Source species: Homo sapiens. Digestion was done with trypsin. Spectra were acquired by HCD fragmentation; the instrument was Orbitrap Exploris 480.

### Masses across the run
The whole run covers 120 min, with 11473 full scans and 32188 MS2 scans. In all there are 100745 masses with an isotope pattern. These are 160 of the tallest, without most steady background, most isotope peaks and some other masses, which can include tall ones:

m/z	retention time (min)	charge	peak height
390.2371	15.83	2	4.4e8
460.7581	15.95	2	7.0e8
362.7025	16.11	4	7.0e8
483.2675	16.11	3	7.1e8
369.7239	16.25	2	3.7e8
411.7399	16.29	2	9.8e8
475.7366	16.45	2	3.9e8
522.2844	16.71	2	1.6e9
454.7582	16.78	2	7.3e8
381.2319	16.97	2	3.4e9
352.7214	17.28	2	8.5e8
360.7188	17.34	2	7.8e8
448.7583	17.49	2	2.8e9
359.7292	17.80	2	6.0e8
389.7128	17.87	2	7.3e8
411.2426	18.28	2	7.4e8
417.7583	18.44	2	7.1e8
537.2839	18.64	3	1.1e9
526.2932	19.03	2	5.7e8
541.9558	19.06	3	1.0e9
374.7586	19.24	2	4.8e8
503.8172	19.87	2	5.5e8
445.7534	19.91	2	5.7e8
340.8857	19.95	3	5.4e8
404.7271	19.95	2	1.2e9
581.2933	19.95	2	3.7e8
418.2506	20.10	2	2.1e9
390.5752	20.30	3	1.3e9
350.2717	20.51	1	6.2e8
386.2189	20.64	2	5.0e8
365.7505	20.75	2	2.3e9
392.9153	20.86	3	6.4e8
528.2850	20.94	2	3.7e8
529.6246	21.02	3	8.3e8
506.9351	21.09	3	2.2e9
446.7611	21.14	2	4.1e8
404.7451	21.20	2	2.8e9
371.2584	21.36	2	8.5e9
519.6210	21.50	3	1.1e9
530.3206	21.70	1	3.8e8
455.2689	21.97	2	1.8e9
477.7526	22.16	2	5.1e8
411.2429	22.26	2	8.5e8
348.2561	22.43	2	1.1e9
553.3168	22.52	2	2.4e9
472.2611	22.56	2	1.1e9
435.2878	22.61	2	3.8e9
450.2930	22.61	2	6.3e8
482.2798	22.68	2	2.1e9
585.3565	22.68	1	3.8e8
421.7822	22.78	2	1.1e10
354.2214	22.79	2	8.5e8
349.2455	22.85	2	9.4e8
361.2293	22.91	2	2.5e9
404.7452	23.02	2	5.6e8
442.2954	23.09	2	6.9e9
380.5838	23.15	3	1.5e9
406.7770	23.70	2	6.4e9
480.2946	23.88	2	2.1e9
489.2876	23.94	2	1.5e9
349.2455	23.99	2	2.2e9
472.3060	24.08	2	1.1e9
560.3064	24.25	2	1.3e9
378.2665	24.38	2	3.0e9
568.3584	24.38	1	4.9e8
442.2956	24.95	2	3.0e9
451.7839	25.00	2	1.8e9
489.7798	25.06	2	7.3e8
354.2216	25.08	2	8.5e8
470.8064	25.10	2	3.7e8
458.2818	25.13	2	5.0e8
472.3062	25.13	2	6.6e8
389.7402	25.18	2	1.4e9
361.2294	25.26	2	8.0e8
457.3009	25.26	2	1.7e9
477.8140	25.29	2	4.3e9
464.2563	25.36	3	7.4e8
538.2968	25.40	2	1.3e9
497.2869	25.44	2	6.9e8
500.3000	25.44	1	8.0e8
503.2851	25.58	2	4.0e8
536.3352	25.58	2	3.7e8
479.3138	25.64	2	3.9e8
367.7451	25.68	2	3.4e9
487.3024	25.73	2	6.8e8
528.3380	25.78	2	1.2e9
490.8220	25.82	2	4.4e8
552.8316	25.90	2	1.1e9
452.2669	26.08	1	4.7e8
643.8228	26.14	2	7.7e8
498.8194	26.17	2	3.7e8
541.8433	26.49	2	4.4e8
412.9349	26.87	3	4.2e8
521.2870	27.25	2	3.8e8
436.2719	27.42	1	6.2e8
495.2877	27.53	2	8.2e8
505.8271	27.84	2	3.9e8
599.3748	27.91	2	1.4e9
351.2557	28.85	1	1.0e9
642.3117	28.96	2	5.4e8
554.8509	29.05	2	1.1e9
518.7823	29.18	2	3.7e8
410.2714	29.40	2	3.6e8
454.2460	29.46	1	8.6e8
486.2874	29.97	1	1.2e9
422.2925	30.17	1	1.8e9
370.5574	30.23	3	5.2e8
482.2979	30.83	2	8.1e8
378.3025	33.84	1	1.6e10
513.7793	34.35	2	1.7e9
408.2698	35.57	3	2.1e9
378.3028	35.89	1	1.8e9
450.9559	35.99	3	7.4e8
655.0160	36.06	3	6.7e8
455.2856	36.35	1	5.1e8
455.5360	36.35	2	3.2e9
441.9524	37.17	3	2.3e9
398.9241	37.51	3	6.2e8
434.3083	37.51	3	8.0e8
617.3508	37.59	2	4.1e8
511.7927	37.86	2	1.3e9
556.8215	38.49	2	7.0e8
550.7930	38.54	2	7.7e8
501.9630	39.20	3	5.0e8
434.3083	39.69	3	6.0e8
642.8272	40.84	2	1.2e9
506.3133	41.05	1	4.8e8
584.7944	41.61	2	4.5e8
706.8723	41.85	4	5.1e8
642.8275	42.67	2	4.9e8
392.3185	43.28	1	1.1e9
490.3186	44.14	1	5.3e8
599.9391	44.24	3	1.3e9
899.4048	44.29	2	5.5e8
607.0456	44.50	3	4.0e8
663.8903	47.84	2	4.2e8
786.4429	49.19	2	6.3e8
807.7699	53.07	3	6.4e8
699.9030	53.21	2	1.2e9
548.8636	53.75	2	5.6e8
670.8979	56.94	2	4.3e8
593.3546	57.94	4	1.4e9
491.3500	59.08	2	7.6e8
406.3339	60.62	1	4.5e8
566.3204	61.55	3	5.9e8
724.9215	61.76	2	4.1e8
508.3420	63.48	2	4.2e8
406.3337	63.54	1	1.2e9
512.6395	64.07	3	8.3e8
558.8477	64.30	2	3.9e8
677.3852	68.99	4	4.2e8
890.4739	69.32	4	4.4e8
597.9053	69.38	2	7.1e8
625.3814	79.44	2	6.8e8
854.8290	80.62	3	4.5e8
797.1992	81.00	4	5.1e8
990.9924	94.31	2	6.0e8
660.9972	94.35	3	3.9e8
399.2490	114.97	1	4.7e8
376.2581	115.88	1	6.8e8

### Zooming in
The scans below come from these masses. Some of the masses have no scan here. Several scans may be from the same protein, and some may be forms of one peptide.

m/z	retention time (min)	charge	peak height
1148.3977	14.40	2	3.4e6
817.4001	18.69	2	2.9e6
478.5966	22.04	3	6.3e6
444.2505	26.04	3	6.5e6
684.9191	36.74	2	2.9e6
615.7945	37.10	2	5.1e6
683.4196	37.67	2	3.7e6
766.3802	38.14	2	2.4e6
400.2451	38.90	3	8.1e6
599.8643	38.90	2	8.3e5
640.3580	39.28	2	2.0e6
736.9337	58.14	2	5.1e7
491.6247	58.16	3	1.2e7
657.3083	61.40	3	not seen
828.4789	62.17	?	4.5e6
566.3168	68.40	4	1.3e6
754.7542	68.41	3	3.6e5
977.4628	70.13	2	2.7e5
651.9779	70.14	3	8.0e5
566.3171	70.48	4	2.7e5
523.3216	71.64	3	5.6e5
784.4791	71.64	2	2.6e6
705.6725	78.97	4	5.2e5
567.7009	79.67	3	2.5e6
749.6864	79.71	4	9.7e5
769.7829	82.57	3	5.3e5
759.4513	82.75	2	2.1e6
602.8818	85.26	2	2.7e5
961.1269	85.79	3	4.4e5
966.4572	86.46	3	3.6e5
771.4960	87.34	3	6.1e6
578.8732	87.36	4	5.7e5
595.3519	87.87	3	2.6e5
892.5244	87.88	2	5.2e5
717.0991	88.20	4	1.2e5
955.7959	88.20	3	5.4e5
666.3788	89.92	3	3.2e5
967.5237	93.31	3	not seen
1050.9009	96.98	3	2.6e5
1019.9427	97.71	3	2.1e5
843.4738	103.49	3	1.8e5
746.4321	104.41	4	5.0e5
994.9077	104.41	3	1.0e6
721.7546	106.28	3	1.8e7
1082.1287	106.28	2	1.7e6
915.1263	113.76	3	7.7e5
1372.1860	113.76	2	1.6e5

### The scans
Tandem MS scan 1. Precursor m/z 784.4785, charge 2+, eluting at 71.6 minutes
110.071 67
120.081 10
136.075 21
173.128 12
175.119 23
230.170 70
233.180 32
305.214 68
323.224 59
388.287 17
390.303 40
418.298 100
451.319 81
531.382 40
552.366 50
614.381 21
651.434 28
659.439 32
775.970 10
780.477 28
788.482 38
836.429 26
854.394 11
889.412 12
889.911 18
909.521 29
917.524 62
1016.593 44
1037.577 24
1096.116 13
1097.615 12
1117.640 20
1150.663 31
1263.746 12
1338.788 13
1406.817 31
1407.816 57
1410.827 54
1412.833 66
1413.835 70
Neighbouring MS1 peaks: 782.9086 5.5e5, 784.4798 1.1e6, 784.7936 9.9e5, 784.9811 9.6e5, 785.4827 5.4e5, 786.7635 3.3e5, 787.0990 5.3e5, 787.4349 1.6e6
Peak annotations: 305.214 = intact tag, 390.303 = a(1), 418.298 = b(1), 451.319 = y(1), 531.382 = b(2), 552.366 = y(2), 651.434 = y(3), 659.439 = b(3), 775.970 = precursor-NH3^2, 780.477 = y(4), 788.482 = b(4), 909.521 = y(5), 917.524 = b(5), 1016.593 = b(6), 1037.577 = y(6), 1117.640 = b(7), 1150.663 = y(7)
Ranking:
* (tmtpro)-LLQEEVTK(tmtpro), 99%
From: Periostin (POSTN, Q15063)

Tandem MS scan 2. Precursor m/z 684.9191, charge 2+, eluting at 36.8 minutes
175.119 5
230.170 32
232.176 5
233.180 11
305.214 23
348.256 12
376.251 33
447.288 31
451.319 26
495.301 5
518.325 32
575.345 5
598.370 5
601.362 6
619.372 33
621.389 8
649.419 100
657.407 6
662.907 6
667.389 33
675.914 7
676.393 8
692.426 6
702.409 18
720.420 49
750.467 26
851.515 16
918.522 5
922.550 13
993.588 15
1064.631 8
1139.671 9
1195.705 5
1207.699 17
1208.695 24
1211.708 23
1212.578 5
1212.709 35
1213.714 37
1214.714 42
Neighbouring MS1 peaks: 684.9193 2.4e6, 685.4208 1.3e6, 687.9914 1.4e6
Peak annotations: 305.214 = intact tag, 348.256 = a(1), 376.251 = b(1), 447.288 = b(2), 451.319 = y(1), 518.325 = b(3), 601.362 = b(4)-H2O, 619.372 = b(4), 649.419 = y(3), 675.914 = precursor-H2O^2, 692.426 = a(5), 702.409 = b(5)-H2O, 720.420 = b(5), 750.467 = y(4), 851.515 = y(5), 918.522 = b(7), 922.550 = y(6), 993.588 = y(7)
Ranking:
* (tmtpro)-AAATTPTK(tmtpro), 99%
From: Synaptopodin (SYNPO, Q8N3V7)

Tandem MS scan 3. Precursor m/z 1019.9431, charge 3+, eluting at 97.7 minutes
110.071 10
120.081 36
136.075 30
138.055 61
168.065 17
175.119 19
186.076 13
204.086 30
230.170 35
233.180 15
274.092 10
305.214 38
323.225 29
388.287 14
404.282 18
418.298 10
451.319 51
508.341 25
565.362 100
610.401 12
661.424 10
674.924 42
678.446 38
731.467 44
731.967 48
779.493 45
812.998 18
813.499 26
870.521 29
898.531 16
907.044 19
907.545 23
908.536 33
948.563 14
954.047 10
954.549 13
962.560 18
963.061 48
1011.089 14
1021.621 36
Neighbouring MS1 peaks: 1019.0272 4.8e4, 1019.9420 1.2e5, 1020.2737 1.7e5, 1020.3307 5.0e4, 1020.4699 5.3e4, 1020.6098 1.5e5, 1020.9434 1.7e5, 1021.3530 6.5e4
Peak annotations: 136.075 = imm. Y, 305.214 = intact tag, 404.282 = b(1), 451.319 = y(1), 508.341 = y(2), 565.362 = y(3), 610.401 = b(6)^2, 661.424 = y(4)-NH3, 674.924 = b(7)^2, 678.446 = y(4), 731.467 = b(8)^2, 731.967 = b(8)^2 isotope, 779.493 = y(5), 812.998 = b(9)^2, 813.499 = b(9)^2 isotope, 898.531 = b(11)^2, 908.536 = y(6), 954.047 = b(12)-NH3^2, 954.549 = b(12)-NH3^2 isotope, 962.560 = b(12)^2, 1021.621 = y(7)
Ranking:
* (tmtpro)-VK(tmtpro)VGLNELYNGQILETIGGK(tmtpro), 99%
From: Periostin (POSTN, Q15063)

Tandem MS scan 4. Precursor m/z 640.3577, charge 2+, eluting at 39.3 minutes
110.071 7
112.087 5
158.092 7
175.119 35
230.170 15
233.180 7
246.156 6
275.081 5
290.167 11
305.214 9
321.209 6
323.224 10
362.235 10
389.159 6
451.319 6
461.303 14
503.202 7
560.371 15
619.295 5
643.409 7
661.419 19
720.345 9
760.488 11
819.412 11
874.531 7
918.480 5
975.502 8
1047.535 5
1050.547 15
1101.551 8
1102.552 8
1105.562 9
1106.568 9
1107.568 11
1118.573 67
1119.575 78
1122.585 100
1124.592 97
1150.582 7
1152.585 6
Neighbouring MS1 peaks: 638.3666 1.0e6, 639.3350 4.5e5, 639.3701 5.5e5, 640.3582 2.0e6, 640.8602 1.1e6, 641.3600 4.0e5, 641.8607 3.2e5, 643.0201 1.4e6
Peak annotations: 112.087 = imm. R-NH3, 158.092 = y(1)-NH3, 175.119 = y(1), 246.156 = y(2), 305.214 = intact tag, 362.235 = b(1), 389.159 = y(3)-NH3, 461.303 = b(2), 503.202 = y(4)-NH3, 560.371 = b(3), 619.295 = y(5), 643.409 = b(4)-H2O, 661.419 = b(4), 720.345 = y(6), 760.488 = b(5), 819.412 = y(7), 874.531 = b(6), 918.480 = y(8)
Ranking:
* (tmtpro)-GVVTVNC(cam)AR, 99%
From: Periostin (POSTN, Q15063)

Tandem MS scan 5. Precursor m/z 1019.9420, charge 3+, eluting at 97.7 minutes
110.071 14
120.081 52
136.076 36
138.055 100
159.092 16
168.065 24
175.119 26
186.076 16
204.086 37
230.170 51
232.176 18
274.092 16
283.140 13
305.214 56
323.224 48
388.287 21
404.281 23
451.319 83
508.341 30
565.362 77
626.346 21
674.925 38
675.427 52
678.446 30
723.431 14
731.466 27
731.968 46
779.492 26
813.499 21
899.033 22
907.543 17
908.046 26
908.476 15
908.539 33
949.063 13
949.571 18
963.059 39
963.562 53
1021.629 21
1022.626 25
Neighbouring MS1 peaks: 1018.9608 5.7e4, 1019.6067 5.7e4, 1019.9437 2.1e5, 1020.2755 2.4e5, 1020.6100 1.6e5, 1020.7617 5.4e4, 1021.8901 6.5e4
Same precursor as scan 3 and at about the same time. The peaks in common include that scan's b(7)^2, b(8)^2, y(1), y(2), y(3), y(4), y(5) and y(6).
Peak annotations: 136.076 = imm. Y, 305.214 = intact tag, 404.281 = b(1), 451.319 = y(1), 508.341 = y(2), 565.362 = y(3), 674.925 = b(7)^2, 675.427 = b(7)^2 isotope, 678.446 = y(4), 731.466 = b(8)^2, 731.968 = b(8)^2 isotope, 779.492 = y(5), 908.539 = y(6)
Ranking:
* (tmtpro)-VK(tmtpro)VGLNELYNGQILETIGGK(tmtpro), 99%
From: Periostin (POSTN, Q15063)

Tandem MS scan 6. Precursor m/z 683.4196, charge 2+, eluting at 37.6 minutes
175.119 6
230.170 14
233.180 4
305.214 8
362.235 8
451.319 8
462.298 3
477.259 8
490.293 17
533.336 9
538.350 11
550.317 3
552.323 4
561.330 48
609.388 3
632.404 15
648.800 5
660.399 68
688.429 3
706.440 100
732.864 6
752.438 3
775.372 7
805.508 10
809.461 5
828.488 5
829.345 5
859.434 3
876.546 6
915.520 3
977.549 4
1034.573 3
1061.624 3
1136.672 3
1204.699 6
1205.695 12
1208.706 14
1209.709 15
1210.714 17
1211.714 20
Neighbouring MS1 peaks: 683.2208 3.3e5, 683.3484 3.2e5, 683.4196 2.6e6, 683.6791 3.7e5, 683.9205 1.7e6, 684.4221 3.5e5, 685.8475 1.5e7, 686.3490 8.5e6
Peak annotations: 305.214 = intact tag, 362.235 = b(1), 451.319 = y(1), 462.298 = a(2), 490.293 = b(2), 533.336 = a(3), 538.350 = y(2), 561.330 = b(3), 609.388 = y(3), 632.404 = a(4), 660.399 = b(4), 688.429 = y(4)-H2O, 706.440 = y(4), 805.508 = y(5), 828.488 = b(6), 876.546 = y(6), 915.520 = b(7)
Ranking:
* (tmtpro)-GQAVPASK(tmtpro), 99%
From: Synaptopodin (SYNPO, Q8N3V7)

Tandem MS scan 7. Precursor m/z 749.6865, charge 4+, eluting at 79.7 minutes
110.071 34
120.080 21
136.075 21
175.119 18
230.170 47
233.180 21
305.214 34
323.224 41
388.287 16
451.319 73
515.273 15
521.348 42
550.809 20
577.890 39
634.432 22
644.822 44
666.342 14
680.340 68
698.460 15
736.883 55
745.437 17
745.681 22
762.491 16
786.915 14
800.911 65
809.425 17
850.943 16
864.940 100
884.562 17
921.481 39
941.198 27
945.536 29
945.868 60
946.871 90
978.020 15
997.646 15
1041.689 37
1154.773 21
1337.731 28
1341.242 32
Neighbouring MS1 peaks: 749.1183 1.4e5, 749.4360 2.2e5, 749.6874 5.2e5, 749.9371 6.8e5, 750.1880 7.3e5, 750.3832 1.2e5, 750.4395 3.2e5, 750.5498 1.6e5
Peak annotations: 305.214 = intact tag, 451.319 = y(1), 515.273 = b(7)^2, 521.348 = y(4)^2, 577.890 = y(5)^2, 634.432 = y(6)^2, 644.822 = b(9)^2, 680.340 = b(10)^2, 698.460 = y(7)^2, 736.883 = b(11)^2, 762.491 = y(8)^2, 800.911 = b(12)^2, 864.940 = b(13)^2, 921.481 = b(14)^2, 978.020 = b(15)^2, 1041.689 = y(4), 1154.773 = y(5)
Ranking:
* (tmtpro)-GRDQGPNVC(cam)ALQQILGTK(tmtpro)K(tmtpro), 99%
From: Periostin (POSTN, Q15063)

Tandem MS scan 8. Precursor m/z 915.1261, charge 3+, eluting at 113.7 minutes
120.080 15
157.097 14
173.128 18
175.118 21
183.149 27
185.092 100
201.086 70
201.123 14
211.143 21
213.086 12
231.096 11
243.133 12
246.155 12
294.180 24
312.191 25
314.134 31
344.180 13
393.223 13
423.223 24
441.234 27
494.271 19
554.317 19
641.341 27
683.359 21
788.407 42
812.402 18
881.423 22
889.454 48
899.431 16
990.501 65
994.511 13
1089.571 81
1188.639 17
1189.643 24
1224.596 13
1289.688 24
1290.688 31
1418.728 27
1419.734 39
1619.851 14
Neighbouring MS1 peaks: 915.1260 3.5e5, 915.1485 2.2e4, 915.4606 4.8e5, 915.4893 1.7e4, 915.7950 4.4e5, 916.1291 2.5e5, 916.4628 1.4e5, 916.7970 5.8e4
Peak annotations: 120.080 = imm. F, 157.097 = a(2), 173.128 = int. SI-CO, 175.118 = y(1), 183.149 = int. PL-CO, 185.092 = b(2), 201.086 = int. AE, 201.123 = int. SI, 211.143 = int. PL, 213.086 = int. TE-H2O, 231.096 = int. TE, 243.133 = int. EL, 246.155 = y(2), 294.180 = int. PLT-H2O, 312.191 = int. PLT, 314.134 = b(3), 344.180 = int. LTE, 393.223 = y(3), 441.234 = int. EPLT, 494.271 = y(4), 554.317 = int. PLTEL, 641.341 = y(5), 683.359 = int. PLTELE, 788.407 = y(6), 889.454 = y(7), 990.501 = y(8), 1089.571 = y(9), 1188.639 = y(10), 1189.643 = y(10) isotope, 1289.688 = y(11), 1290.688 = y(11) isotope, 1418.728 = y(12), 1419.734 = y(12) isotope
Ranking:
* (ac)-AAEPLTELEESIETVVTTFFTFAR, 99%
From: Protein S100-A13 (S100A13, Q99584)

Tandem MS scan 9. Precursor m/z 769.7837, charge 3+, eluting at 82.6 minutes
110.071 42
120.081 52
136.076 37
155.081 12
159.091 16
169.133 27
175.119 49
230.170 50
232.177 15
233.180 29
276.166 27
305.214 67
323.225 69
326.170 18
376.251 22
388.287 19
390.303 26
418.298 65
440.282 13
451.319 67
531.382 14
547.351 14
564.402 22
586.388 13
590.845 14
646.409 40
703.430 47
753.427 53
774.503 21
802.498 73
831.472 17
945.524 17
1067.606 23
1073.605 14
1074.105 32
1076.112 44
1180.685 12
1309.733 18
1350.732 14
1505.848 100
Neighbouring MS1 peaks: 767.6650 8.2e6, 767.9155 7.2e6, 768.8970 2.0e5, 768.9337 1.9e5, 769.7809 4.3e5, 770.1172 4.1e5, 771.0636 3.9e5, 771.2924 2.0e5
Peak annotations: 175.119 = y(1), 276.166 = y(2), 305.214 = intact tag, 326.170 = int. PVE, 390.303 = a(1), 418.298 = b(1), 531.382 = b(2), 590.845 = y(7)^2, 646.409 = b(3), 703.430 = b(4), 753.427 = y(10)^2, 774.503 = a(5), 802.498 = b(5), 831.472 = y(12)^2, 945.524 = y(14)^2, 1067.606 = y(6), 1180.685 = y(7), 1309.733 = y(8), 1505.848 = y(10)
Ranking:
* (tmtpro)-IIDGVPVEITEK(tmtpro)ETR, 99%
From: Periostin (POSTN, Q15063)

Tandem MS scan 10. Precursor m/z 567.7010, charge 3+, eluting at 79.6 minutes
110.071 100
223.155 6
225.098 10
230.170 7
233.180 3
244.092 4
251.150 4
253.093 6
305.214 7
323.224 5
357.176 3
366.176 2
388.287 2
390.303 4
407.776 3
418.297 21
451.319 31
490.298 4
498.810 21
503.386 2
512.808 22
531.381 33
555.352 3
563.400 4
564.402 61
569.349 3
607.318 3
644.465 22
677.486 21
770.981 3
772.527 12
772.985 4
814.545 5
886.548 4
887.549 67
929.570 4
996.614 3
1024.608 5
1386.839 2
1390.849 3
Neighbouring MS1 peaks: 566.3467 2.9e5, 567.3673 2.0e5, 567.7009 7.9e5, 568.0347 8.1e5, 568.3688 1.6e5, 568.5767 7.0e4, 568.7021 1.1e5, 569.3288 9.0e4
Peak annotations: 110.071 = imm. H, 223.155 = int. HI-CO, 225.098 = int. N(deam)H-CO, 244.092 = int. QN(deam), 251.150 = int. HI, 253.093 = int. N(deam)H, 305.214 = intact tag, 357.176 = int. LQN(deam), 366.176 = int. N(deam)HI, 390.303 = a(1), 407.776 = y(4)^2, 418.297 = b(1), 451.319 = y(1), 503.386 = a(2), 512.808 = b(6)^2, 531.381 = b(2), 564.402 = y(2), 569.349 = b(7)^2, 644.465 = b(3), 677.486 = y(3), 772.527 = b(4), 814.545 = y(4), 887.549 = b(5), 929.570 = y(5), 996.614 = a(6), 1024.608 = b(6)
Ranking:
* (tmtpro)-LILQN(deam)HILK(tmtpro), 99%
From: Periostin (POSTN, Q15063)

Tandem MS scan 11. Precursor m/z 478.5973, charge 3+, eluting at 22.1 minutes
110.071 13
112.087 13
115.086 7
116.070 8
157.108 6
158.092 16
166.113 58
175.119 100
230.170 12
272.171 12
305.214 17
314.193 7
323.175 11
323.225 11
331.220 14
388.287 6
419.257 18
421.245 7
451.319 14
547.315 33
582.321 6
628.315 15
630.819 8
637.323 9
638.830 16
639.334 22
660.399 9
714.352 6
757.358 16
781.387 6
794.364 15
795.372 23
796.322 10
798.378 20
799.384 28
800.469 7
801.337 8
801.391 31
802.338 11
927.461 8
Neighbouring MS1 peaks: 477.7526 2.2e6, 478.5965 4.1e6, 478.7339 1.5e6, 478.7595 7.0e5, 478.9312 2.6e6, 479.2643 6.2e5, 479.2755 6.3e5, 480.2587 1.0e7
Peak annotations: 112.087 = imm. R-NH3, 157.108 = y(1)-H2O, 158.092 = y(1)-NH3, 166.113 = y(2)^2, 175.119 = y(1), 305.214 = intact tag, 314.193 = y(2)-NH3, 323.175 = y(5)^2, 331.220 = y(2), 419.257 = b(1), 547.315 = b(3), 628.315 = y(5)-NH3, 660.399 = b(4), 757.358 = y(6)-NH3, 927.461 = y(8)-NH3
Ranking:
* (tmtpro)-NAGIEAQDRR, 99%
From: a variant or close relative of Synaptopodin (SYNPO, Q8N3V7)

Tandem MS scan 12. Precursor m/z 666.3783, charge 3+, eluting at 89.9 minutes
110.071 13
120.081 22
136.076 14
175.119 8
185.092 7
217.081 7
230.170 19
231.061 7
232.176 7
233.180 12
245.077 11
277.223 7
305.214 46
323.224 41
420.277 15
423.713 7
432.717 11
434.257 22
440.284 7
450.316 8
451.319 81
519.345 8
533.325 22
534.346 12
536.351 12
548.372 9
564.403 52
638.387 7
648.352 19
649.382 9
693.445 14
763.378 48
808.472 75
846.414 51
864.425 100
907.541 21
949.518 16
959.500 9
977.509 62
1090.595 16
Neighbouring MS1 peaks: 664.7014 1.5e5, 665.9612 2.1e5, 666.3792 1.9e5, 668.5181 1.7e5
Peak annotations: 217.081 = int. DT, 231.061 = int. N(deam)D, 245.077 = int. N(deam)E, 305.214 = intact tag, 434.257 = b(1), 451.319 = y(1), 533.325 = b(2), 564.403 = y(2), 648.352 = b(3), 693.445 = y(3), 763.378 = b(4), 808.472 = y(4), 846.414 = b(5)-H2O, 864.425 = b(5), 907.541 = y(5), 949.518 = a(6), 959.500 = b(6)-H2O, 977.509 = b(6), 1090.595 = b(7)
Ranking:
* (tmtpro)-EVN(deam)DTLLVN(deam)ELK(tmtpro), 99%
From: Periostin (POSTN, Q15063)

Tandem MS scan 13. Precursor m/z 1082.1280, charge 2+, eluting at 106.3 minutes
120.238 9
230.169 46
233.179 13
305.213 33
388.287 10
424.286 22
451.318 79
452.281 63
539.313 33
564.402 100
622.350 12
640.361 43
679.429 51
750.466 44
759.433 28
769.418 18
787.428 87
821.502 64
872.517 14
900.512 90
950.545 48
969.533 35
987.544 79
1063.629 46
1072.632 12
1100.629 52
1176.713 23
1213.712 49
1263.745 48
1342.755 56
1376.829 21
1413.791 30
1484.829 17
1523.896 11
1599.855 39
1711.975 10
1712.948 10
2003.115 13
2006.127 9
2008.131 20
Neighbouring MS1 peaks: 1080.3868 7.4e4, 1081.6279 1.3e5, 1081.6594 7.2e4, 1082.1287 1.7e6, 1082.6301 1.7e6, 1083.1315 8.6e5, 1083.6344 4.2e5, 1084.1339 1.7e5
Peak annotations: 305.213 = intact tag, 424.286 = a(1), 451.318 = y(1), 452.281 = b(1), 539.313 = b(2), 564.402 = y(2), 622.350 = b(3)-H2O, 640.361 = b(3), 679.429 = y(3), 750.466 = y(4), 759.433 = a(4), 769.418 = b(4)-H2O, 787.428 = b(4), 821.502 = y(5), 872.517 = a(5), 900.512 = b(5), 950.545 = y(6), 969.533 = b(6)-H2O, 987.544 = b(6), 1063.629 = y(7), 1072.632 = a(7), 1100.629 = b(7), 1176.713 = y(8), 1213.712 = b(8), 1263.745 = y(9), 1342.755 = b(9), 1376.829 = y(10), 1413.791 = b(10), 1484.829 = b(11), 1523.896 = y(11), 1599.855 = b(12), 1711.975 = y(13), 1712.948 = b(13)
Ranking:
* (tmtpro)-FSTFLSLLEAADLK(tmtpro), 99%
From: Periostin (POSTN, Q15063)

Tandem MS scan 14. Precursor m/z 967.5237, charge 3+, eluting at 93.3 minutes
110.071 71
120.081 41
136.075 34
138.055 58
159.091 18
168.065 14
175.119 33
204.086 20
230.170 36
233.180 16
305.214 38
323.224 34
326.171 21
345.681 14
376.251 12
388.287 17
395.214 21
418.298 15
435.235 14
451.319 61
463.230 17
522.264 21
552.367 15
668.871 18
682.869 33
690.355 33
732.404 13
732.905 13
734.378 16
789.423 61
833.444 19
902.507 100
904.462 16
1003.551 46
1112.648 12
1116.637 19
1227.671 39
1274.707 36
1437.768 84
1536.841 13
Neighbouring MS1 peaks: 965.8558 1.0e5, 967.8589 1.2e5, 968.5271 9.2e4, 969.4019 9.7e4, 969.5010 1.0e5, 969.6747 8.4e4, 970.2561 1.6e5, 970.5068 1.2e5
Peak annotations: 110.071 = imm. H, 136.075 = imm. Y, 175.119 = y(1), 305.214 = intact tag, 326.171 = int. PID, 463.230 = int. PIDH, 522.264 = b(2), 682.869 = b(10)^2, 690.355 = b(4), 732.404 = b(11)^2, 732.905 = b(11)^2 isotope, 734.378 = y(7), 789.423 = b(5), 833.444 = y(8), 902.507 = b(6), 1003.551 = y(10), 1112.648 = b(8), 1116.637 = y(11), 1227.671 = b(9), 1274.707 = y(13), 1437.768 = y(14), 1536.841 = y(15)
Ranking:
* (tmtpro)-GC(cam)PAVLPIDHVYGTLGIVGATTTQR, 99%
From: Periostin (POSTN, Q15063)

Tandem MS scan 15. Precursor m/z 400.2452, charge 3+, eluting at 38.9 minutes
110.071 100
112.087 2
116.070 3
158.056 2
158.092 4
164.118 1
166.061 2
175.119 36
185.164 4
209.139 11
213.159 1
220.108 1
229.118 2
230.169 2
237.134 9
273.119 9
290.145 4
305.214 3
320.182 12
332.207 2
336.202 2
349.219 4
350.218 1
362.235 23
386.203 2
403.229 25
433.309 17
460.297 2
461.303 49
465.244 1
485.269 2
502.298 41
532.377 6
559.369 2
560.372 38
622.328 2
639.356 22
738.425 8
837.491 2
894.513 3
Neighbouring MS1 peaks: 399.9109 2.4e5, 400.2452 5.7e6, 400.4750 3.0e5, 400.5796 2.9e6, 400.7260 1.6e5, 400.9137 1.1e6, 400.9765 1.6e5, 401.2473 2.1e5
Peak annotations: 110.071 = imm. H, 112.087 = imm. R-NH3, 158.092 = y(1)-NH3, 175.119 = y(1), 185.164 = int. VI-CO, 209.139 = int. VH-CO, 213.159 = int. VI, 229.118 = int. ID, 237.134 = int. VH, 273.119 = y(2)-NH3, 290.145 = y(2), 305.214 = intact tag, 320.182 = y(5)^2, 336.202 = int. VVH, 349.219 = b(4)^2, 350.218 = int. HVI, 362.235 = b(1), 386.203 = y(3)-NH3, 403.229 = y(3), 433.309 = a(2), 461.303 = b(2), 465.244 = int. HVID, 485.269 = y(4)-NH3, 502.298 = y(4), 532.377 = a(3), 560.372 = b(3), 622.328 = y(5)-NH3, 639.356 = y(5), 738.425 = y(6), 837.491 = y(7)
Ranking:
* (tmtpro)-GVVHVIDR, 99%
From: Periostin (POSTN, Q15063)

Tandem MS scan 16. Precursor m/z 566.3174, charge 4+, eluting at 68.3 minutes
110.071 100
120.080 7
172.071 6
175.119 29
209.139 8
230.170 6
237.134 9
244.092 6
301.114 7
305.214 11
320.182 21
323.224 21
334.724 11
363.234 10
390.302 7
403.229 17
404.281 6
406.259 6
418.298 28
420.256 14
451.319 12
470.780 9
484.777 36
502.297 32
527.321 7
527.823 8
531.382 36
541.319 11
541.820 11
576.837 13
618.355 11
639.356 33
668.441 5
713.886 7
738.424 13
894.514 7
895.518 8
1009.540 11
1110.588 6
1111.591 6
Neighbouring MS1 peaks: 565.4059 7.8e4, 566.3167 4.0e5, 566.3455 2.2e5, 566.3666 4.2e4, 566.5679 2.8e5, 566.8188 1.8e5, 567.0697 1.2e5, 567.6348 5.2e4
Compared with scan 15, the neutral mass is about 1063.53 Da heavier. Shared peaks include scan 15's y(1), y(3), y(4), y(5), y(5)^2 and y(6).
Peak annotations: 110.071 = imm. H, 172.071 = int. GN, 175.119 = y(1), 209.139 = int. VH-CO, 237.134 = int. VH, 244.092 = int. NQ(deam), 301.114 = int. GNQ(deam), 305.214 = intact tag, 320.182 = y(5)^2, 334.724 = b(3)^2, 363.234 = b(4)^2, 390.302 = a(1), 403.229 = y(3), 418.298 = b(1), 420.256 = b(5)^2, 484.777 = b(6)^2, 502.297 = y(4), 531.382 = b(2), 541.319 = b(7)^2, 541.820 = b(7)^2 isotope, 576.837 = b(8)^2, 618.355 = b(9)-H2O^2, 639.356 = y(5), 668.441 = b(3), 738.424 = y(6), 894.514 = y(8), 895.518 = y(8) isotope, 1009.540 = y(9), 1110.588 = y(10), 1111.591 = y(10) isotope
Ranking:
* (tmtpro)-IIHGNQ(deam)IATN(deam)GVVHVIDR, 90%
* (tmtpro)-IIHGN(deam)QIATN(deam)GVVHVIDR, 10%
Too few site-determining ions to place the modification firmly.
From: Periostin (POSTN, Q15063)

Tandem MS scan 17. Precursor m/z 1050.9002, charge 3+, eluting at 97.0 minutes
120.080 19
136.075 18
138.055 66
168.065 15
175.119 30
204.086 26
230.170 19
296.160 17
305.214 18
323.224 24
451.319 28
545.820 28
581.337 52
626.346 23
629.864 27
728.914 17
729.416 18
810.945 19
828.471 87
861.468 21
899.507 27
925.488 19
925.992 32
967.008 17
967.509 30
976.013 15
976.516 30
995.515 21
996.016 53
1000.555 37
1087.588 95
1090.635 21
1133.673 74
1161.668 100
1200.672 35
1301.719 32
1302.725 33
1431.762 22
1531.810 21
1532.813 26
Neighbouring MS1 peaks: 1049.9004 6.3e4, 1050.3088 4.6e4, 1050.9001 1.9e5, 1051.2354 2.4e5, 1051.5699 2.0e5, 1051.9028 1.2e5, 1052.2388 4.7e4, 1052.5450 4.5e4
Peak annotations: 120.080 = imm. F, 136.075 = imm. Y, 175.119 = y(1), 296.160 = int. PPT, 305.214 = intact tag, 545.820 = b(7)^2, 581.337 = b(8)^2, 629.864 = b(9)^2, 728.914 = b(11)^2, 729.416 = b(11)^2 isotope, 828.471 = y(7), 899.507 = y(8), 925.488 = b(14)^2, 925.992 = b(14)^2 isotope, 967.008 = b(15)-H2O^2, 967.509 = b(15)-NH3^2, 976.013 = b(15)^2, 976.516 = b(15)^2 isotope, 995.515 = y(18)^2, 1000.555 = y(9), 1087.588 = y(10), 1090.635 = b(7), 1133.673 = a(8), 1161.668 = b(8), 1200.672 = y(11), 1301.719 = y(12), 1302.725 = y(12) isotope, 1531.810 = y(14), 1532.813 = y(14) isotope
Ranking:
* (tmtpro)-RPLGNFTAPPTYTETLSTAPLASWVR, 99%
From: Synaptopodin (SYNPO, Q8N3V7)

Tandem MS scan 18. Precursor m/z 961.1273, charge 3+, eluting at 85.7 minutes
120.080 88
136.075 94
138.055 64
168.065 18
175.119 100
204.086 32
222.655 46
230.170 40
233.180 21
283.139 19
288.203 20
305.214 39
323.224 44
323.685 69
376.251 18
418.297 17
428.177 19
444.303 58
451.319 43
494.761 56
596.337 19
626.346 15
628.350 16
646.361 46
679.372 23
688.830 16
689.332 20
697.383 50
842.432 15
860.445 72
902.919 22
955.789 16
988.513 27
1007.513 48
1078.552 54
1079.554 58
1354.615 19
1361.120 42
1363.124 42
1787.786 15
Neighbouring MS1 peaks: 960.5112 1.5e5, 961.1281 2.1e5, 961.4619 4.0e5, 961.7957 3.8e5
Peak annotations: 120.080 = imm. F, 136.075 = imm. Y, 175.119 = y(1), 222.655 = y(3)^2, 305.214 = intact tag, 323.685 = y(5)^2, 428.177 = int. PSNE, 444.303 = y(3), 494.761 = y(8)^2, 596.337 = b(3), 628.350 = y(5)-H2O, 646.361 = y(5), 679.372 = b(4)-H2O, 688.830 = y(11)^2, 689.332 = y(11)^2 isotope, 697.383 = b(4), 842.432 = b(5)-H2O, 860.445 = b(5), 988.513 = y(8), 1007.513 = b(6), 1078.552 = b(7), 1079.554 = b(7) isotope
Ranking:
* (tmtpro)-GSFTYFAPSNEAW(ox)DNLDSDIRR, 30%
* (tmtpro)-GSFTYFAP(ox)SNEAWDNLDSDIRR, 5%
* other, 65%
Too few site-determining ions to place the modification firmly.
From: Periostin (POSTN, Q15063), if the peptide is right

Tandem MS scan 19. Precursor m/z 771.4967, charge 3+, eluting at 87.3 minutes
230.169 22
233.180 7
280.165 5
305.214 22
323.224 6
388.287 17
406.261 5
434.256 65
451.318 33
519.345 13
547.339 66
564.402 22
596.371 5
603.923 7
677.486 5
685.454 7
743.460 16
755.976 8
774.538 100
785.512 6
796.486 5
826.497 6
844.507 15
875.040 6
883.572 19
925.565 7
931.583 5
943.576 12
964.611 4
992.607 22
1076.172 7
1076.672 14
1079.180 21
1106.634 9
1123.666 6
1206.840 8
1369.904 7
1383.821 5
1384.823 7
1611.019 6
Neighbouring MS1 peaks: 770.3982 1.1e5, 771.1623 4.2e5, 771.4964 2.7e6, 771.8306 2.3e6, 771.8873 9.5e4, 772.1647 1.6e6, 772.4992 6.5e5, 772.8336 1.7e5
Peak annotations: 305.214 = intact tag, 406.261 = a(1), 434.256 = b(1), 451.318 = y(1), 519.345 = a(2), 547.339 = b(2), 564.402 = y(2), 596.371 = int. YK(tmtpro), 603.923 = y(5)^2, 677.486 = y(3), 685.454 = y(6)^2, 743.460 = b(4), 774.538 = y(4), 785.512 = y(8)^2, 796.486 = int. TVYK(tmtpro), 826.497 = b(5)-H2O, 844.507 = b(5), 875.040 = b(10)^2, 883.572 = y(10)^2, 925.565 = b(6)-H2O, 931.583 = b(11)^2, 943.576 = b(6), 992.607 = int. PVTVYK(tmtpro), 1106.634 = b(7), 1206.840 = y(5), 1369.904 = y(6)
Ranking:
* (tmtpro)-EIPVTVYK(tmtpro)PIIK(tmtpro), 99%
From: a variant or close relative of Periostin (POSTN, Q15063)

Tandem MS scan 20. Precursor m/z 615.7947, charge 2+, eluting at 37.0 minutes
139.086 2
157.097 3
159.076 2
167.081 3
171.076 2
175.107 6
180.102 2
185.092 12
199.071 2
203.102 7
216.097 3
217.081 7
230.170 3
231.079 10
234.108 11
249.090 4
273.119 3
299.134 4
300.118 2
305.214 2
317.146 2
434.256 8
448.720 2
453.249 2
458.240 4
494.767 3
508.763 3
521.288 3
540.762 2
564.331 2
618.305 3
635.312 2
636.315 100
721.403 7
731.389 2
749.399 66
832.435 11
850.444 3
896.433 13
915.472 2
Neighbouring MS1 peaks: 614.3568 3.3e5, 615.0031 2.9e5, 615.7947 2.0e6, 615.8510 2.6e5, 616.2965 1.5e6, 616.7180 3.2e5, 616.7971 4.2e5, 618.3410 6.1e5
Peak annotations: 175.107 = int. TT-CO, 185.092 = int. TT-H2O, 203.102 = int. TT, 216.097 = y(2)-H2O, 217.081 = y(2)-NH3, 231.079 = int. M(ox)T-H2O, 234.108 = y(2), 249.090 = int. M(ox)T, 305.214 = intact tag, 317.146 = y(3)-H2O, 434.256 = b(1), 521.288 = b(2), 618.305 = b(3)-H2O, 636.315 = b(3), 721.403 = a(4), 731.389 = b(4)-H2O, 749.399 = b(4), 832.435 = b(5)-CH4SO, 896.433 = b(5)
Ranking:
* (tmtpro)-ESDIM(ox)TTN, 99%
From: Periostin (POSTN, Q15063)

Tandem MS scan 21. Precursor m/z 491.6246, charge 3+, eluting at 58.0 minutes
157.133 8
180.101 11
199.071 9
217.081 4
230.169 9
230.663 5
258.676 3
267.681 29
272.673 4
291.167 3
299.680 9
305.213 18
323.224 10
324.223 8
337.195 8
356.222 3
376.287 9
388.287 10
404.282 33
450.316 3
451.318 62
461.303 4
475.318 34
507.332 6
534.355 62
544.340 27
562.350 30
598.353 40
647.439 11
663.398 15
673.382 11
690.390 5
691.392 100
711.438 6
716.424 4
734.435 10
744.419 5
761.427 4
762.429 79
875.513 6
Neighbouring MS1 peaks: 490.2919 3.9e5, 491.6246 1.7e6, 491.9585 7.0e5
Peak annotations: 199.071 = int. SE-H2O, 217.081 = int. SE, 267.681 = y(2)-CH4SO^2, 291.167 = y(2)-NH3^2, 299.680 = y(2)^2, 305.213 = intact tag, 324.223 = y(3)-CH4SO^2, 356.222 = y(3)^2, 376.287 = a(1), 404.282 = b(1), 451.318 = y(1), 475.318 = b(2), 534.355 = a(3), 544.340 = b(3)-H2O, 562.350 = b(3), 598.353 = y(2), 647.439 = y(3)-CH4SO, 663.398 = a(4), 673.382 = b(4)-H2O, 691.392 = b(4), 711.438 = y(3), 734.435 = a(5), 744.419 = b(5)-H2O, 762.429 = b(5), 875.513 = b(6)
Ranking:
* (tmtpro)-VASEALM(ox)K(tmtpro), 99%
From: Periostin (POSTN, Q15063)

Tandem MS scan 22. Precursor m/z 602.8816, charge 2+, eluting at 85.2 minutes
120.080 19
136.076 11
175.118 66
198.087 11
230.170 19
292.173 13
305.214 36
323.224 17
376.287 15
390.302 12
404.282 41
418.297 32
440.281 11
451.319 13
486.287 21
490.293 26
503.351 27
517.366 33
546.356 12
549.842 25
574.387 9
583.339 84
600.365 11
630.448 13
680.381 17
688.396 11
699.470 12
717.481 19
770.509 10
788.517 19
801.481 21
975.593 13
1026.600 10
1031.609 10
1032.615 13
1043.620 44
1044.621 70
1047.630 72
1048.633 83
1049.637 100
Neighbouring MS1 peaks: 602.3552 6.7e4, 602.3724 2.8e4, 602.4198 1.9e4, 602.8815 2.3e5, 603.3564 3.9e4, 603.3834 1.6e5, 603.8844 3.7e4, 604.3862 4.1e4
Peak annotations: 175.118 = y(1), 305.214 = intact tag, 376.287 = a(1), 404.282 = b(1), 517.366 = b(2), 630.448 = b(3), 688.396 = y(6), 699.470 = b(4)-H2O, 717.481 = b(4), 770.509 = b(5)-H2O, 788.517 = b(5), 801.481 = y(7)
Ranking:
* (tmtpro)-VLLSALER, 99%
From: C-1-tetrahydrofolate synthase, cytoplasmic (MTHFD1, P11586)

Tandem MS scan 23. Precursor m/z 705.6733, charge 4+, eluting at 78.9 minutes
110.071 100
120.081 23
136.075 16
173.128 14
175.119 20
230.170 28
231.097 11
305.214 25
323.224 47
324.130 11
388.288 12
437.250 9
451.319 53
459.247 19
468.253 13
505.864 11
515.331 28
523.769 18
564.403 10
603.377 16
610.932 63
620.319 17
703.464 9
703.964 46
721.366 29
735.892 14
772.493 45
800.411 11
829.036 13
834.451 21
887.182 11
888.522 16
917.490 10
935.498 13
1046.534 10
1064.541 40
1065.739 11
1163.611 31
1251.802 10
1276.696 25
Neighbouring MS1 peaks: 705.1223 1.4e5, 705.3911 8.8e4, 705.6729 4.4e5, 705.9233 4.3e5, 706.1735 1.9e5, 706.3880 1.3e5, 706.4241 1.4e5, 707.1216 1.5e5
Peak annotations: none
Ranking: not identified

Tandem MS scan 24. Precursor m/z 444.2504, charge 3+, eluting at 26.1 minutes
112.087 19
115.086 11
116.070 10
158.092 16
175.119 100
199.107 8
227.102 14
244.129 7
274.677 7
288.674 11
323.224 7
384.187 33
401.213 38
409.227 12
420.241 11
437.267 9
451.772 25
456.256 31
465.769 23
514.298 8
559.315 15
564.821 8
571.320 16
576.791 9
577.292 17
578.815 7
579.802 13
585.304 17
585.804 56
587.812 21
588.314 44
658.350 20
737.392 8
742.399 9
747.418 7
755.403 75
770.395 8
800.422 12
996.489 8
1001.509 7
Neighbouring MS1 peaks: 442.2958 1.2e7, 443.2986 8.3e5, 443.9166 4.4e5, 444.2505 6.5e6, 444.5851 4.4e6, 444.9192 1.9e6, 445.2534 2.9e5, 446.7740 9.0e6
Peak annotations: none
Ranking: unidentified

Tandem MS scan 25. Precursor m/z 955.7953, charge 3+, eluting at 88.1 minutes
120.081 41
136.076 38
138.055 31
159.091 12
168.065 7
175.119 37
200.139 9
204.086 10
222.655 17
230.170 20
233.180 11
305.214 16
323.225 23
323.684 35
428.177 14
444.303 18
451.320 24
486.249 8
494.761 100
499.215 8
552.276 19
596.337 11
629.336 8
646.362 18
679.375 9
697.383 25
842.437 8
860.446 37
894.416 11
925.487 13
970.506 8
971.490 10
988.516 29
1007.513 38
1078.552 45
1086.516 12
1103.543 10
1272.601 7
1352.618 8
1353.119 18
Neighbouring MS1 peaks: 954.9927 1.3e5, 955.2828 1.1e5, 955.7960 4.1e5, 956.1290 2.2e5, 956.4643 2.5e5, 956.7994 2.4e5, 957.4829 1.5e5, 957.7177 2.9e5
Peak annotations: 120.081 = imm. F, 136.076 = imm. Y, 159.091 = imm. W, 175.119 = y(1), 222.655 = y(3)^2, 305.214 = intact tag, 323.684 = y(5)^2, 428.177 = int. PSNE, 444.303 = y(3), 486.249 = y(8)-NH3^2, 494.761 = y(8)^2, 499.215 = int. SFTY, 552.276 = y(9)^2, 596.337 = b(3), 629.336 = y(5)-NH3, 646.362 = y(5), 679.375 = b(4)-H2O, 697.383 = b(4), 842.437 = b(5)-H2O, 860.446 = b(5), 894.416 = y(15)^2, 970.506 = y(8)-H2O, 971.490 = y(8)-NH3, 988.516 = y(8), 1007.513 = b(6), 1078.552 = b(7), 1086.516 = y(9)-NH3, 1103.543 = y(9), 1272.601 = y(10)-NH3
Ranking:
* (tmtpro)-GSFTYFAPSNEAWDNLDSDIRR, 90%
From: Periostin (POSTN, Q15063)

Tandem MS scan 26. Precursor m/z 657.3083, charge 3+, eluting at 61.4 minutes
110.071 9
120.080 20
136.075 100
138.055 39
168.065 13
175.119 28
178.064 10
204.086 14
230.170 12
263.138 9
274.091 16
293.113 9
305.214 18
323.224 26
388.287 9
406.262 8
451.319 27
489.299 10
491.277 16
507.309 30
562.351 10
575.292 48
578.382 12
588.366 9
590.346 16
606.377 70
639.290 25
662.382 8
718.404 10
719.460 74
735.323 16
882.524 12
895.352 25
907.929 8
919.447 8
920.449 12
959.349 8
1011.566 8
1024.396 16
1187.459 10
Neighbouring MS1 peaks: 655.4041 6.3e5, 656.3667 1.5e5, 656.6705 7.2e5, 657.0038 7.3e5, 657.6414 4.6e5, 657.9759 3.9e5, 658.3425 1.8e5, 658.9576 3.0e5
Peak annotations: 136.075 = imm. Y, 175.119 = y(1), 293.113 = int. YE, 305.214 = intact tag, 406.262 = b(1), 489.299 = b(2)-H2O, 507.309 = b(2), 575.292 = y(5)-CH4SO, 578.382 = a(3), 588.366 = b(3)-H2O, 606.377 = b(3), 639.290 = y(5), 719.460 = b(4), 735.323 = y(6)-CH4SO, 882.524 = b(5), 895.352 = y(7)-CH4SO, 959.349 = y(7), 1011.566 = b(6), 1024.396 = y(8)-CH4SO, 1187.459 = y(9)-CH4SO
Ranking:
* (tmtpro)-TTVLYEC(cam)C(cam)PGYM(ox)R, 99%
From: Periostin (POSTN, Q15063)

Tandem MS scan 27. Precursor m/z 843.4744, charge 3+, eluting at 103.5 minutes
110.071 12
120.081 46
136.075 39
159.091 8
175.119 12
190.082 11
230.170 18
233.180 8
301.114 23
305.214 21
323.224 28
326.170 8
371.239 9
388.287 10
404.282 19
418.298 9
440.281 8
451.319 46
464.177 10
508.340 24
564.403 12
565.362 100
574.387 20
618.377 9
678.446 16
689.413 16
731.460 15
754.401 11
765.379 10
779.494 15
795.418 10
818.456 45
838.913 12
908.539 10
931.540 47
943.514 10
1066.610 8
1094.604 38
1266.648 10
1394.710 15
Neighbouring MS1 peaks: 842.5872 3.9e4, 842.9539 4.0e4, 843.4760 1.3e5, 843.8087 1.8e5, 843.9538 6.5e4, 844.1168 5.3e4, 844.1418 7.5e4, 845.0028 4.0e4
Compared with scan 5, this peptide measures about 529.40 Da lighter. The peaks in common include that scan's b(1), y(1), y(2), y(3), y(4), y(5) and y(6).
Peak annotations: 136.075 = imm. Y, 301.114 = int. N(deam)GQ, 305.214 = intact tag, 404.282 = b(1), 451.319 = y(1), 464.177 = int. YN(deam)GQ, 508.340 = y(2), 565.362 = y(3), 574.387 = b(3), 678.446 = y(4), 689.413 = b(4), 779.494 = y(5), 818.456 = b(5), 908.539 = y(6), 931.540 = b(6), 1066.610 = a(7), 1094.604 = b(7), 1266.648 = b(9), 1394.710 = b(10)
Ranking:
* (tmtpro)-VGLN(deam)ELYN(deam)GQILETIGGK(tmtpro), 95%
From: Periostin (POSTN, Q15063)

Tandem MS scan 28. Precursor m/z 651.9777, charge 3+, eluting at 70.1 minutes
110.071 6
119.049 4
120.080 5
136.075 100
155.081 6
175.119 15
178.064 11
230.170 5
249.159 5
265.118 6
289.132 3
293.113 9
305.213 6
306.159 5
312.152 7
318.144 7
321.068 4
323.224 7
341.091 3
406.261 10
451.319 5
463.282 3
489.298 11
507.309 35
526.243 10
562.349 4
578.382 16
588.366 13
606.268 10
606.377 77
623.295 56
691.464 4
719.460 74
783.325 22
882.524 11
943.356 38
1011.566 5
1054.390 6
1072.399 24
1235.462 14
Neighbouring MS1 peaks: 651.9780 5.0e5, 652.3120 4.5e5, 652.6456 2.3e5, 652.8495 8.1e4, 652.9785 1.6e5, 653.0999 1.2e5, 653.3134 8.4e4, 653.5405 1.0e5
Against scan 26, this peptide measures about 15.99 Da lighter. Recurring here: that scan's b(1), b(2), b(3), b(4), b(5), b(6) and y(1). Shifted by that mass: that scan's y(5) to 623.295, y(7) to 943.356.
Peak annotations: 136.075 = imm. Y, 155.081 = int. PG, 175.119 = y(1), 265.118 = int. YE-CO, 289.132 = y(2)-NH3, 293.113 = int. YE, 305.213 = intact tag, 306.159 = y(2), 312.152 = y(5)^2, 318.144 = int. PGY, 321.068 = int. C(cam)C(cam), 406.261 = b(1), 489.298 = b(2)-H2O, 507.309 = b(2), 526.243 = y(4), 578.382 = a(3), 588.366 = b(3)-H2O, 606.268 = y(5)-NH3, 606.377 = b(3), 623.295 = y(5), 691.464 = a(4), 719.460 = b(4), 783.325 = y(6), 882.524 = b(5), 943.356 = y(7), 1011.566 = b(6), 1054.390 = y(8)-H2O, 1072.399 = y(8), 1235.462 = y(9)
Ranking:
* (tmtpro)-TTVLYEC(cam)C(cam)PGYMR, 99%
From: Periostin (POSTN, Q15063)

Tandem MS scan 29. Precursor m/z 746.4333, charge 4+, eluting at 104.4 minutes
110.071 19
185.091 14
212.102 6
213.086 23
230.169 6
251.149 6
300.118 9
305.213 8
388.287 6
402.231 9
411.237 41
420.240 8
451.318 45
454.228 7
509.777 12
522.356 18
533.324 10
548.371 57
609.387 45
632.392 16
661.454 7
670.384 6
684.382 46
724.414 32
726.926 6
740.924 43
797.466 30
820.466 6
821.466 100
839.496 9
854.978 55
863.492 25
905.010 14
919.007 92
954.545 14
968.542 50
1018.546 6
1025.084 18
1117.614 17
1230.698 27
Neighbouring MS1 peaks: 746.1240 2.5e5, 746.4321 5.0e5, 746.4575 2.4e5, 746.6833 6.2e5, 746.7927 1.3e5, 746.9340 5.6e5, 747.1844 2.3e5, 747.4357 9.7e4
Peak annotations: 110.071 = imm. H, 185.091 = int. PD-CO, 213.086 = int. PD, 251.149 = int. IH, 300.118 = int. PDS, 305.213 = intact tag, 402.231 = y(5)-H2O^2, 411.237 = y(5)^2, 420.240 = b(1), 451.318 = y(1), 522.356 = y(2), 533.324 = b(2), 609.387 = y(3), 632.392 = b(3), 684.382 = b(10)^2, 724.414 = y(4), 740.924 = b(11)^2, 797.466 = b(12)^2, 821.466 = y(5), 854.978 = b(13)^2, 919.007 = b(14)^2, 968.542 = b(15)^2, 1018.546 = b(7), 1025.084 = b(16)^2, 1117.614 = b(8), 1230.698 = b(9)
Ranking:
* (tmtpro)-DIVTNNGVIHLIDQVLIPDSAK(tmtpro), 99%
From: Periostin (POSTN, Q15063)

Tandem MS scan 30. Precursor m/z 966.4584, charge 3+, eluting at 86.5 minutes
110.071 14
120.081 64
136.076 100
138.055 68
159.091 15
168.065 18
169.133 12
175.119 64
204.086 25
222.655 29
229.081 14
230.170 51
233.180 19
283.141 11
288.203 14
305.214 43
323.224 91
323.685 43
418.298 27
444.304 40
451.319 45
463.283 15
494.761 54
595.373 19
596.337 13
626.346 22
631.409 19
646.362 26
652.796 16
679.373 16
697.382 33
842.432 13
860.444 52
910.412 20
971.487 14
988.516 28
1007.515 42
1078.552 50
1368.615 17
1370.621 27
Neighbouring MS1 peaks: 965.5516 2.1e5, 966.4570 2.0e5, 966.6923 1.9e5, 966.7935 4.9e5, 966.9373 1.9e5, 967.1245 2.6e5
Peak annotations: 120.081 = imm. F, 136.076 = imm. Y, 159.091 = imm. W, 175.119 = y(1), 222.655 = y(3)^2, 305.214 = intact tag, 323.685 = y(5)^2, 444.304 = y(3), 494.761 = y(8)^2, 596.337 = b(3), 646.362 = y(5), 652.796 = y(10)-NH3^2, 679.373 = b(4)-H2O, 697.382 = b(4), 842.432 = b(5)-H2O, 860.444 = b(5), 910.412 = y(15)^2, 971.487 = y(8)-NH3, 988.516 = y(8), 1007.515 = b(6), 1078.552 = b(7)
Ranking:
* (tmtpro)-GSFTYFAPSNEAW(diox)DNLDSDIRR, 35%
* other, 65%
From: Periostin (POSTN, Q15063), if the peptide is right

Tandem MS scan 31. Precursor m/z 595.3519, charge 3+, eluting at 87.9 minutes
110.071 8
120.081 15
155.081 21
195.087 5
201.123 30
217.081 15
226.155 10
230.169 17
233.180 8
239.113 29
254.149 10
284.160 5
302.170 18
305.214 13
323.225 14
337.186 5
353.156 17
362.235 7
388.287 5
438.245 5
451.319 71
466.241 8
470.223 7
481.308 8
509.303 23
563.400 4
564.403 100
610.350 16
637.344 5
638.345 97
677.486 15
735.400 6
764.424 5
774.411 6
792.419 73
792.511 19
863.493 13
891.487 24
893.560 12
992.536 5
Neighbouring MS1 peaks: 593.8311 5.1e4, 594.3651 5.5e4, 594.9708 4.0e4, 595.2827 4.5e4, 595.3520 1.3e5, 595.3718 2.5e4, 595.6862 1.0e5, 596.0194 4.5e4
Peak annotations: 120.081 = imm. F, 155.081 = int. PG, 201.123 = int. VT, 217.081 = int. TN(deam), 254.149 = int. PGV, 305.214 = intact tag, 362.235 = b(1), 451.319 = y(1), 470.223 = int. PGVTN(deam), 481.308 = a(2), 509.303 = b(2), 564.403 = y(2), 610.350 = a(3), 638.345 = b(3), 677.486 = y(3), 735.400 = b(4), 764.424 = a(5), 774.411 = b(5)-H2O, 792.419 = b(5), 792.511 = y(4), 863.493 = a(6), 891.487 = b(6), 893.560 = y(5), 992.536 = b(7)
Ranking:
* (tmtpro)-GFEPGVTN(deam)ILK(tmtpro), 99%
From: Periostin (POSTN, Q15063)

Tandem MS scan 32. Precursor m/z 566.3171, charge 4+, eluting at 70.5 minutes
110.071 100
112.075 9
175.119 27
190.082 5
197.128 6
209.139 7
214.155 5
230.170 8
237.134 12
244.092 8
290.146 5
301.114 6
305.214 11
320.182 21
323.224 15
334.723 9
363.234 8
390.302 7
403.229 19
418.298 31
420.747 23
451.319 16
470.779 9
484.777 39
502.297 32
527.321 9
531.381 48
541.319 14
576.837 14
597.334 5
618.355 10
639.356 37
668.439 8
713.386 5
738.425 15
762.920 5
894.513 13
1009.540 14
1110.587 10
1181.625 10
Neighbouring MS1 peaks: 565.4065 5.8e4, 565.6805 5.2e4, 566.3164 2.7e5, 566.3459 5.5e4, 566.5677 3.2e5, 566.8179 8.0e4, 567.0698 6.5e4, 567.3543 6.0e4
Same precursor as scan 16, but 2 min later. A modification may sit on another residue here, which would move the fragments between the two sites. Shared peaks include that scan's y(3), y(4), y(5), y(5)^2, y(6), y(8), y(9) and y(10).
Peak annotations: 110.071 = imm. H, 175.119 = y(1), 209.139 = int. VH-CO, 237.134 = int. VH, 244.092 = int. N(deam)Q, 290.146 = y(2), 301.114 = int. GN(deam)Q, 305.214 = intact tag, 320.182 = y(5)^2, 334.723 = b(3)^2, 363.234 = b(4)^2, 390.302 = a(1), 403.229 = y(3), 418.298 = b(1), 420.747 = b(5)^2, 484.777 = b(6)^2, 502.297 = y(4), 531.381 = b(2), 541.319 = b(7)^2, 576.837 = b(8)^2, 618.355 = b(9)-H2O^2, 639.356 = y(5), 668.439 = b(3), 713.386 = b(11)^2, 738.425 = y(6), 762.920 = b(12)^2, 894.513 = y(8), 1009.540 = y(9), 1110.587 = y(10), 1181.625 = y(11)
Ranking:
* (tmtpro)-IIHGN(deam)QIATN(deam)GVVHVIDR, 95%
From: Periostin (POSTN, Q15063)

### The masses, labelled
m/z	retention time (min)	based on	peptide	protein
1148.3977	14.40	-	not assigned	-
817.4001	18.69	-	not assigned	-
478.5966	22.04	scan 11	(tmtpro)-NAGIEAQDRR	a variant or close relative of SYNPO
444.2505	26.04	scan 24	not assigned	-
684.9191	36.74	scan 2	(tmtpro)-AAATTPTK(tmtpro)	SYNPO
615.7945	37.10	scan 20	(tmtpro)-ESDIM(ox)TTN	POSTN
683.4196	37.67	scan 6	(tmtpro)-GQAVPASK(tmtpro)	SYNPO
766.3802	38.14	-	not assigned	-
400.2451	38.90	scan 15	(tmtpro)-GVVHVIDR	POSTN
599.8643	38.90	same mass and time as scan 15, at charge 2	(tmtpro)-GVVHVIDR	POSTN
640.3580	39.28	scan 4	(tmtpro)-GVVTVNC(cam)AR	POSTN
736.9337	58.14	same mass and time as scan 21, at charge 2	(tmtpro)-VASEALM(ox)K(tmtpro)	POSTN
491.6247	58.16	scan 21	(tmtpro)-VASEALM(ox)K(tmtpro)	POSTN
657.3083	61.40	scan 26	(tmtpro)-TTVLYEC(cam)C(cam)PGYM(ox)R	POSTN
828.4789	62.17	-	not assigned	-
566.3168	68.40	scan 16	(tmtpro)-IIHGNQ(deam)IATN(deam)GVVHVIDR (site uncertain)	POSTN
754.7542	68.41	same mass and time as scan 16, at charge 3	(tmtpro)-IIHGNQ(deam)IATN(deam)GVVHVIDR (site uncertain)	POSTN
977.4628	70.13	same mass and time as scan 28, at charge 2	(tmtpro)-TTVLYEC(cam)C(cam)PGYMR	POSTN
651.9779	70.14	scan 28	(tmtpro)-TTVLYEC(cam)C(cam)PGYMR	POSTN
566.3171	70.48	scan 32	(tmtpro)-IIHGN(deam)QIATN(deam)GVVHVIDR	POSTN
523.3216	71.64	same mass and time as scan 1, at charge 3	(tmtpro)-LLQEEVTK(tmtpro)	POSTN
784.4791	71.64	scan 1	(tmtpro)-LLQEEVTK(tmtpro)	POSTN
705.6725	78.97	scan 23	not assigned	-
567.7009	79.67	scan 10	(tmtpro)-LILQN(deam)HILK(tmtpro)	POSTN
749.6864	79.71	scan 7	(tmtpro)-GRDQGPNVC(cam)ALQQILGTK(tmtpro)K(tmtpro)	POSTN
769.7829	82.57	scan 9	(tmtpro)-IIDGVPVEITEK(tmtpro)ETR	POSTN
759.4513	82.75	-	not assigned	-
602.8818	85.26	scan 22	(tmtpro)-VLLSALER	MTHFD1
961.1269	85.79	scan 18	(tmtpro)-GSFTYFAPSNEAW(ox)DNLDSDIRR (only a guess)	POSTN, if the peptide is right
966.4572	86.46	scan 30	(tmtpro)-GSFTYFAPSNEAW(diox)DNLDSDIRR (only a guess)	POSTN, if the peptide is right
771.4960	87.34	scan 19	(tmtpro)-EIPVTVYK(tmtpro)PIIK(tmtpro)	a variant or close relative of POSTN
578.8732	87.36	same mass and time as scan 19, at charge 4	(tmtpro)-EIPVTVYK(tmtpro)PIIK(tmtpro)	a variant or close relative of POSTN
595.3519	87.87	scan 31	(tmtpro)-GFEPGVTN(deam)ILK(tmtpro)	POSTN
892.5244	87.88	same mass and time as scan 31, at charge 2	(tmtpro)-GFEPGVTN(deam)ILK(tmtpro)	POSTN
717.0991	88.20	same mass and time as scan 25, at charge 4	(tmtpro)-GSFTYFAPSNEAWDNLDSDIRR	POSTN
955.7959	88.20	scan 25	(tmtpro)-GSFTYFAPSNEAWDNLDSDIRR	POSTN
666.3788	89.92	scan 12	(tmtpro)-EVN(deam)DTLLVN(deam)ELK(tmtpro)	POSTN
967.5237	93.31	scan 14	(tmtpro)-GC(cam)PAVLPIDHVYGTLGIVGATTTQR	POSTN
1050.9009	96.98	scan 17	(tmtpro)-RPLGNFTAPPTYTETLSTAPLASWVR	SYNPO
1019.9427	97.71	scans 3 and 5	(tmtpro)-VK(tmtpro)VGLNELYNGQILETIGGK(tmtpro)	POSTN
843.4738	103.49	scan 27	(tmtpro)-VGLN(deam)ELYN(deam)GQILETIGGK(tmtpro)	POSTN
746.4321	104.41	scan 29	(tmtpro)-DIVTNNGVIHLIDQVLIPDSAK(tmtpro)	POSTN
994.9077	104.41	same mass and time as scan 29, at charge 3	(tmtpro)-DIVTNNGVIHLIDQVLIPDSAK(tmtpro)	POSTN
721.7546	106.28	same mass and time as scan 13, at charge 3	(tmtpro)-FSTFLSLLEAADLK(tmtpro)	POSTN
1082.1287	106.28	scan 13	(tmtpro)-FSTFLSLLEAADLK(tmtpro)	POSTN
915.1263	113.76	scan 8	(ac)-AAEPLTELEESIETVVTTFFTFAR	S100A13
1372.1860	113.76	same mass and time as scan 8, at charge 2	(ac)-AAEPLTELEESIETVVTTFFTFAR	S100A13

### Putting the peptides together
- Scans 1, 3, 4, 5, 7, 9, 10, 12, 13, 14, 15, 16, 19, 20, 21, 25, 26, 27, 28, 29, 31 and 32: 19 peptides of Periostin (POSTN, Q15063) or of its close relatives. Scans 18 and 30 may belong here too.
- Scans 2, 6, 11 and 17: 4 peptides of Synaptopodin (SYNPO, Q8N3V7) or of its close relatives.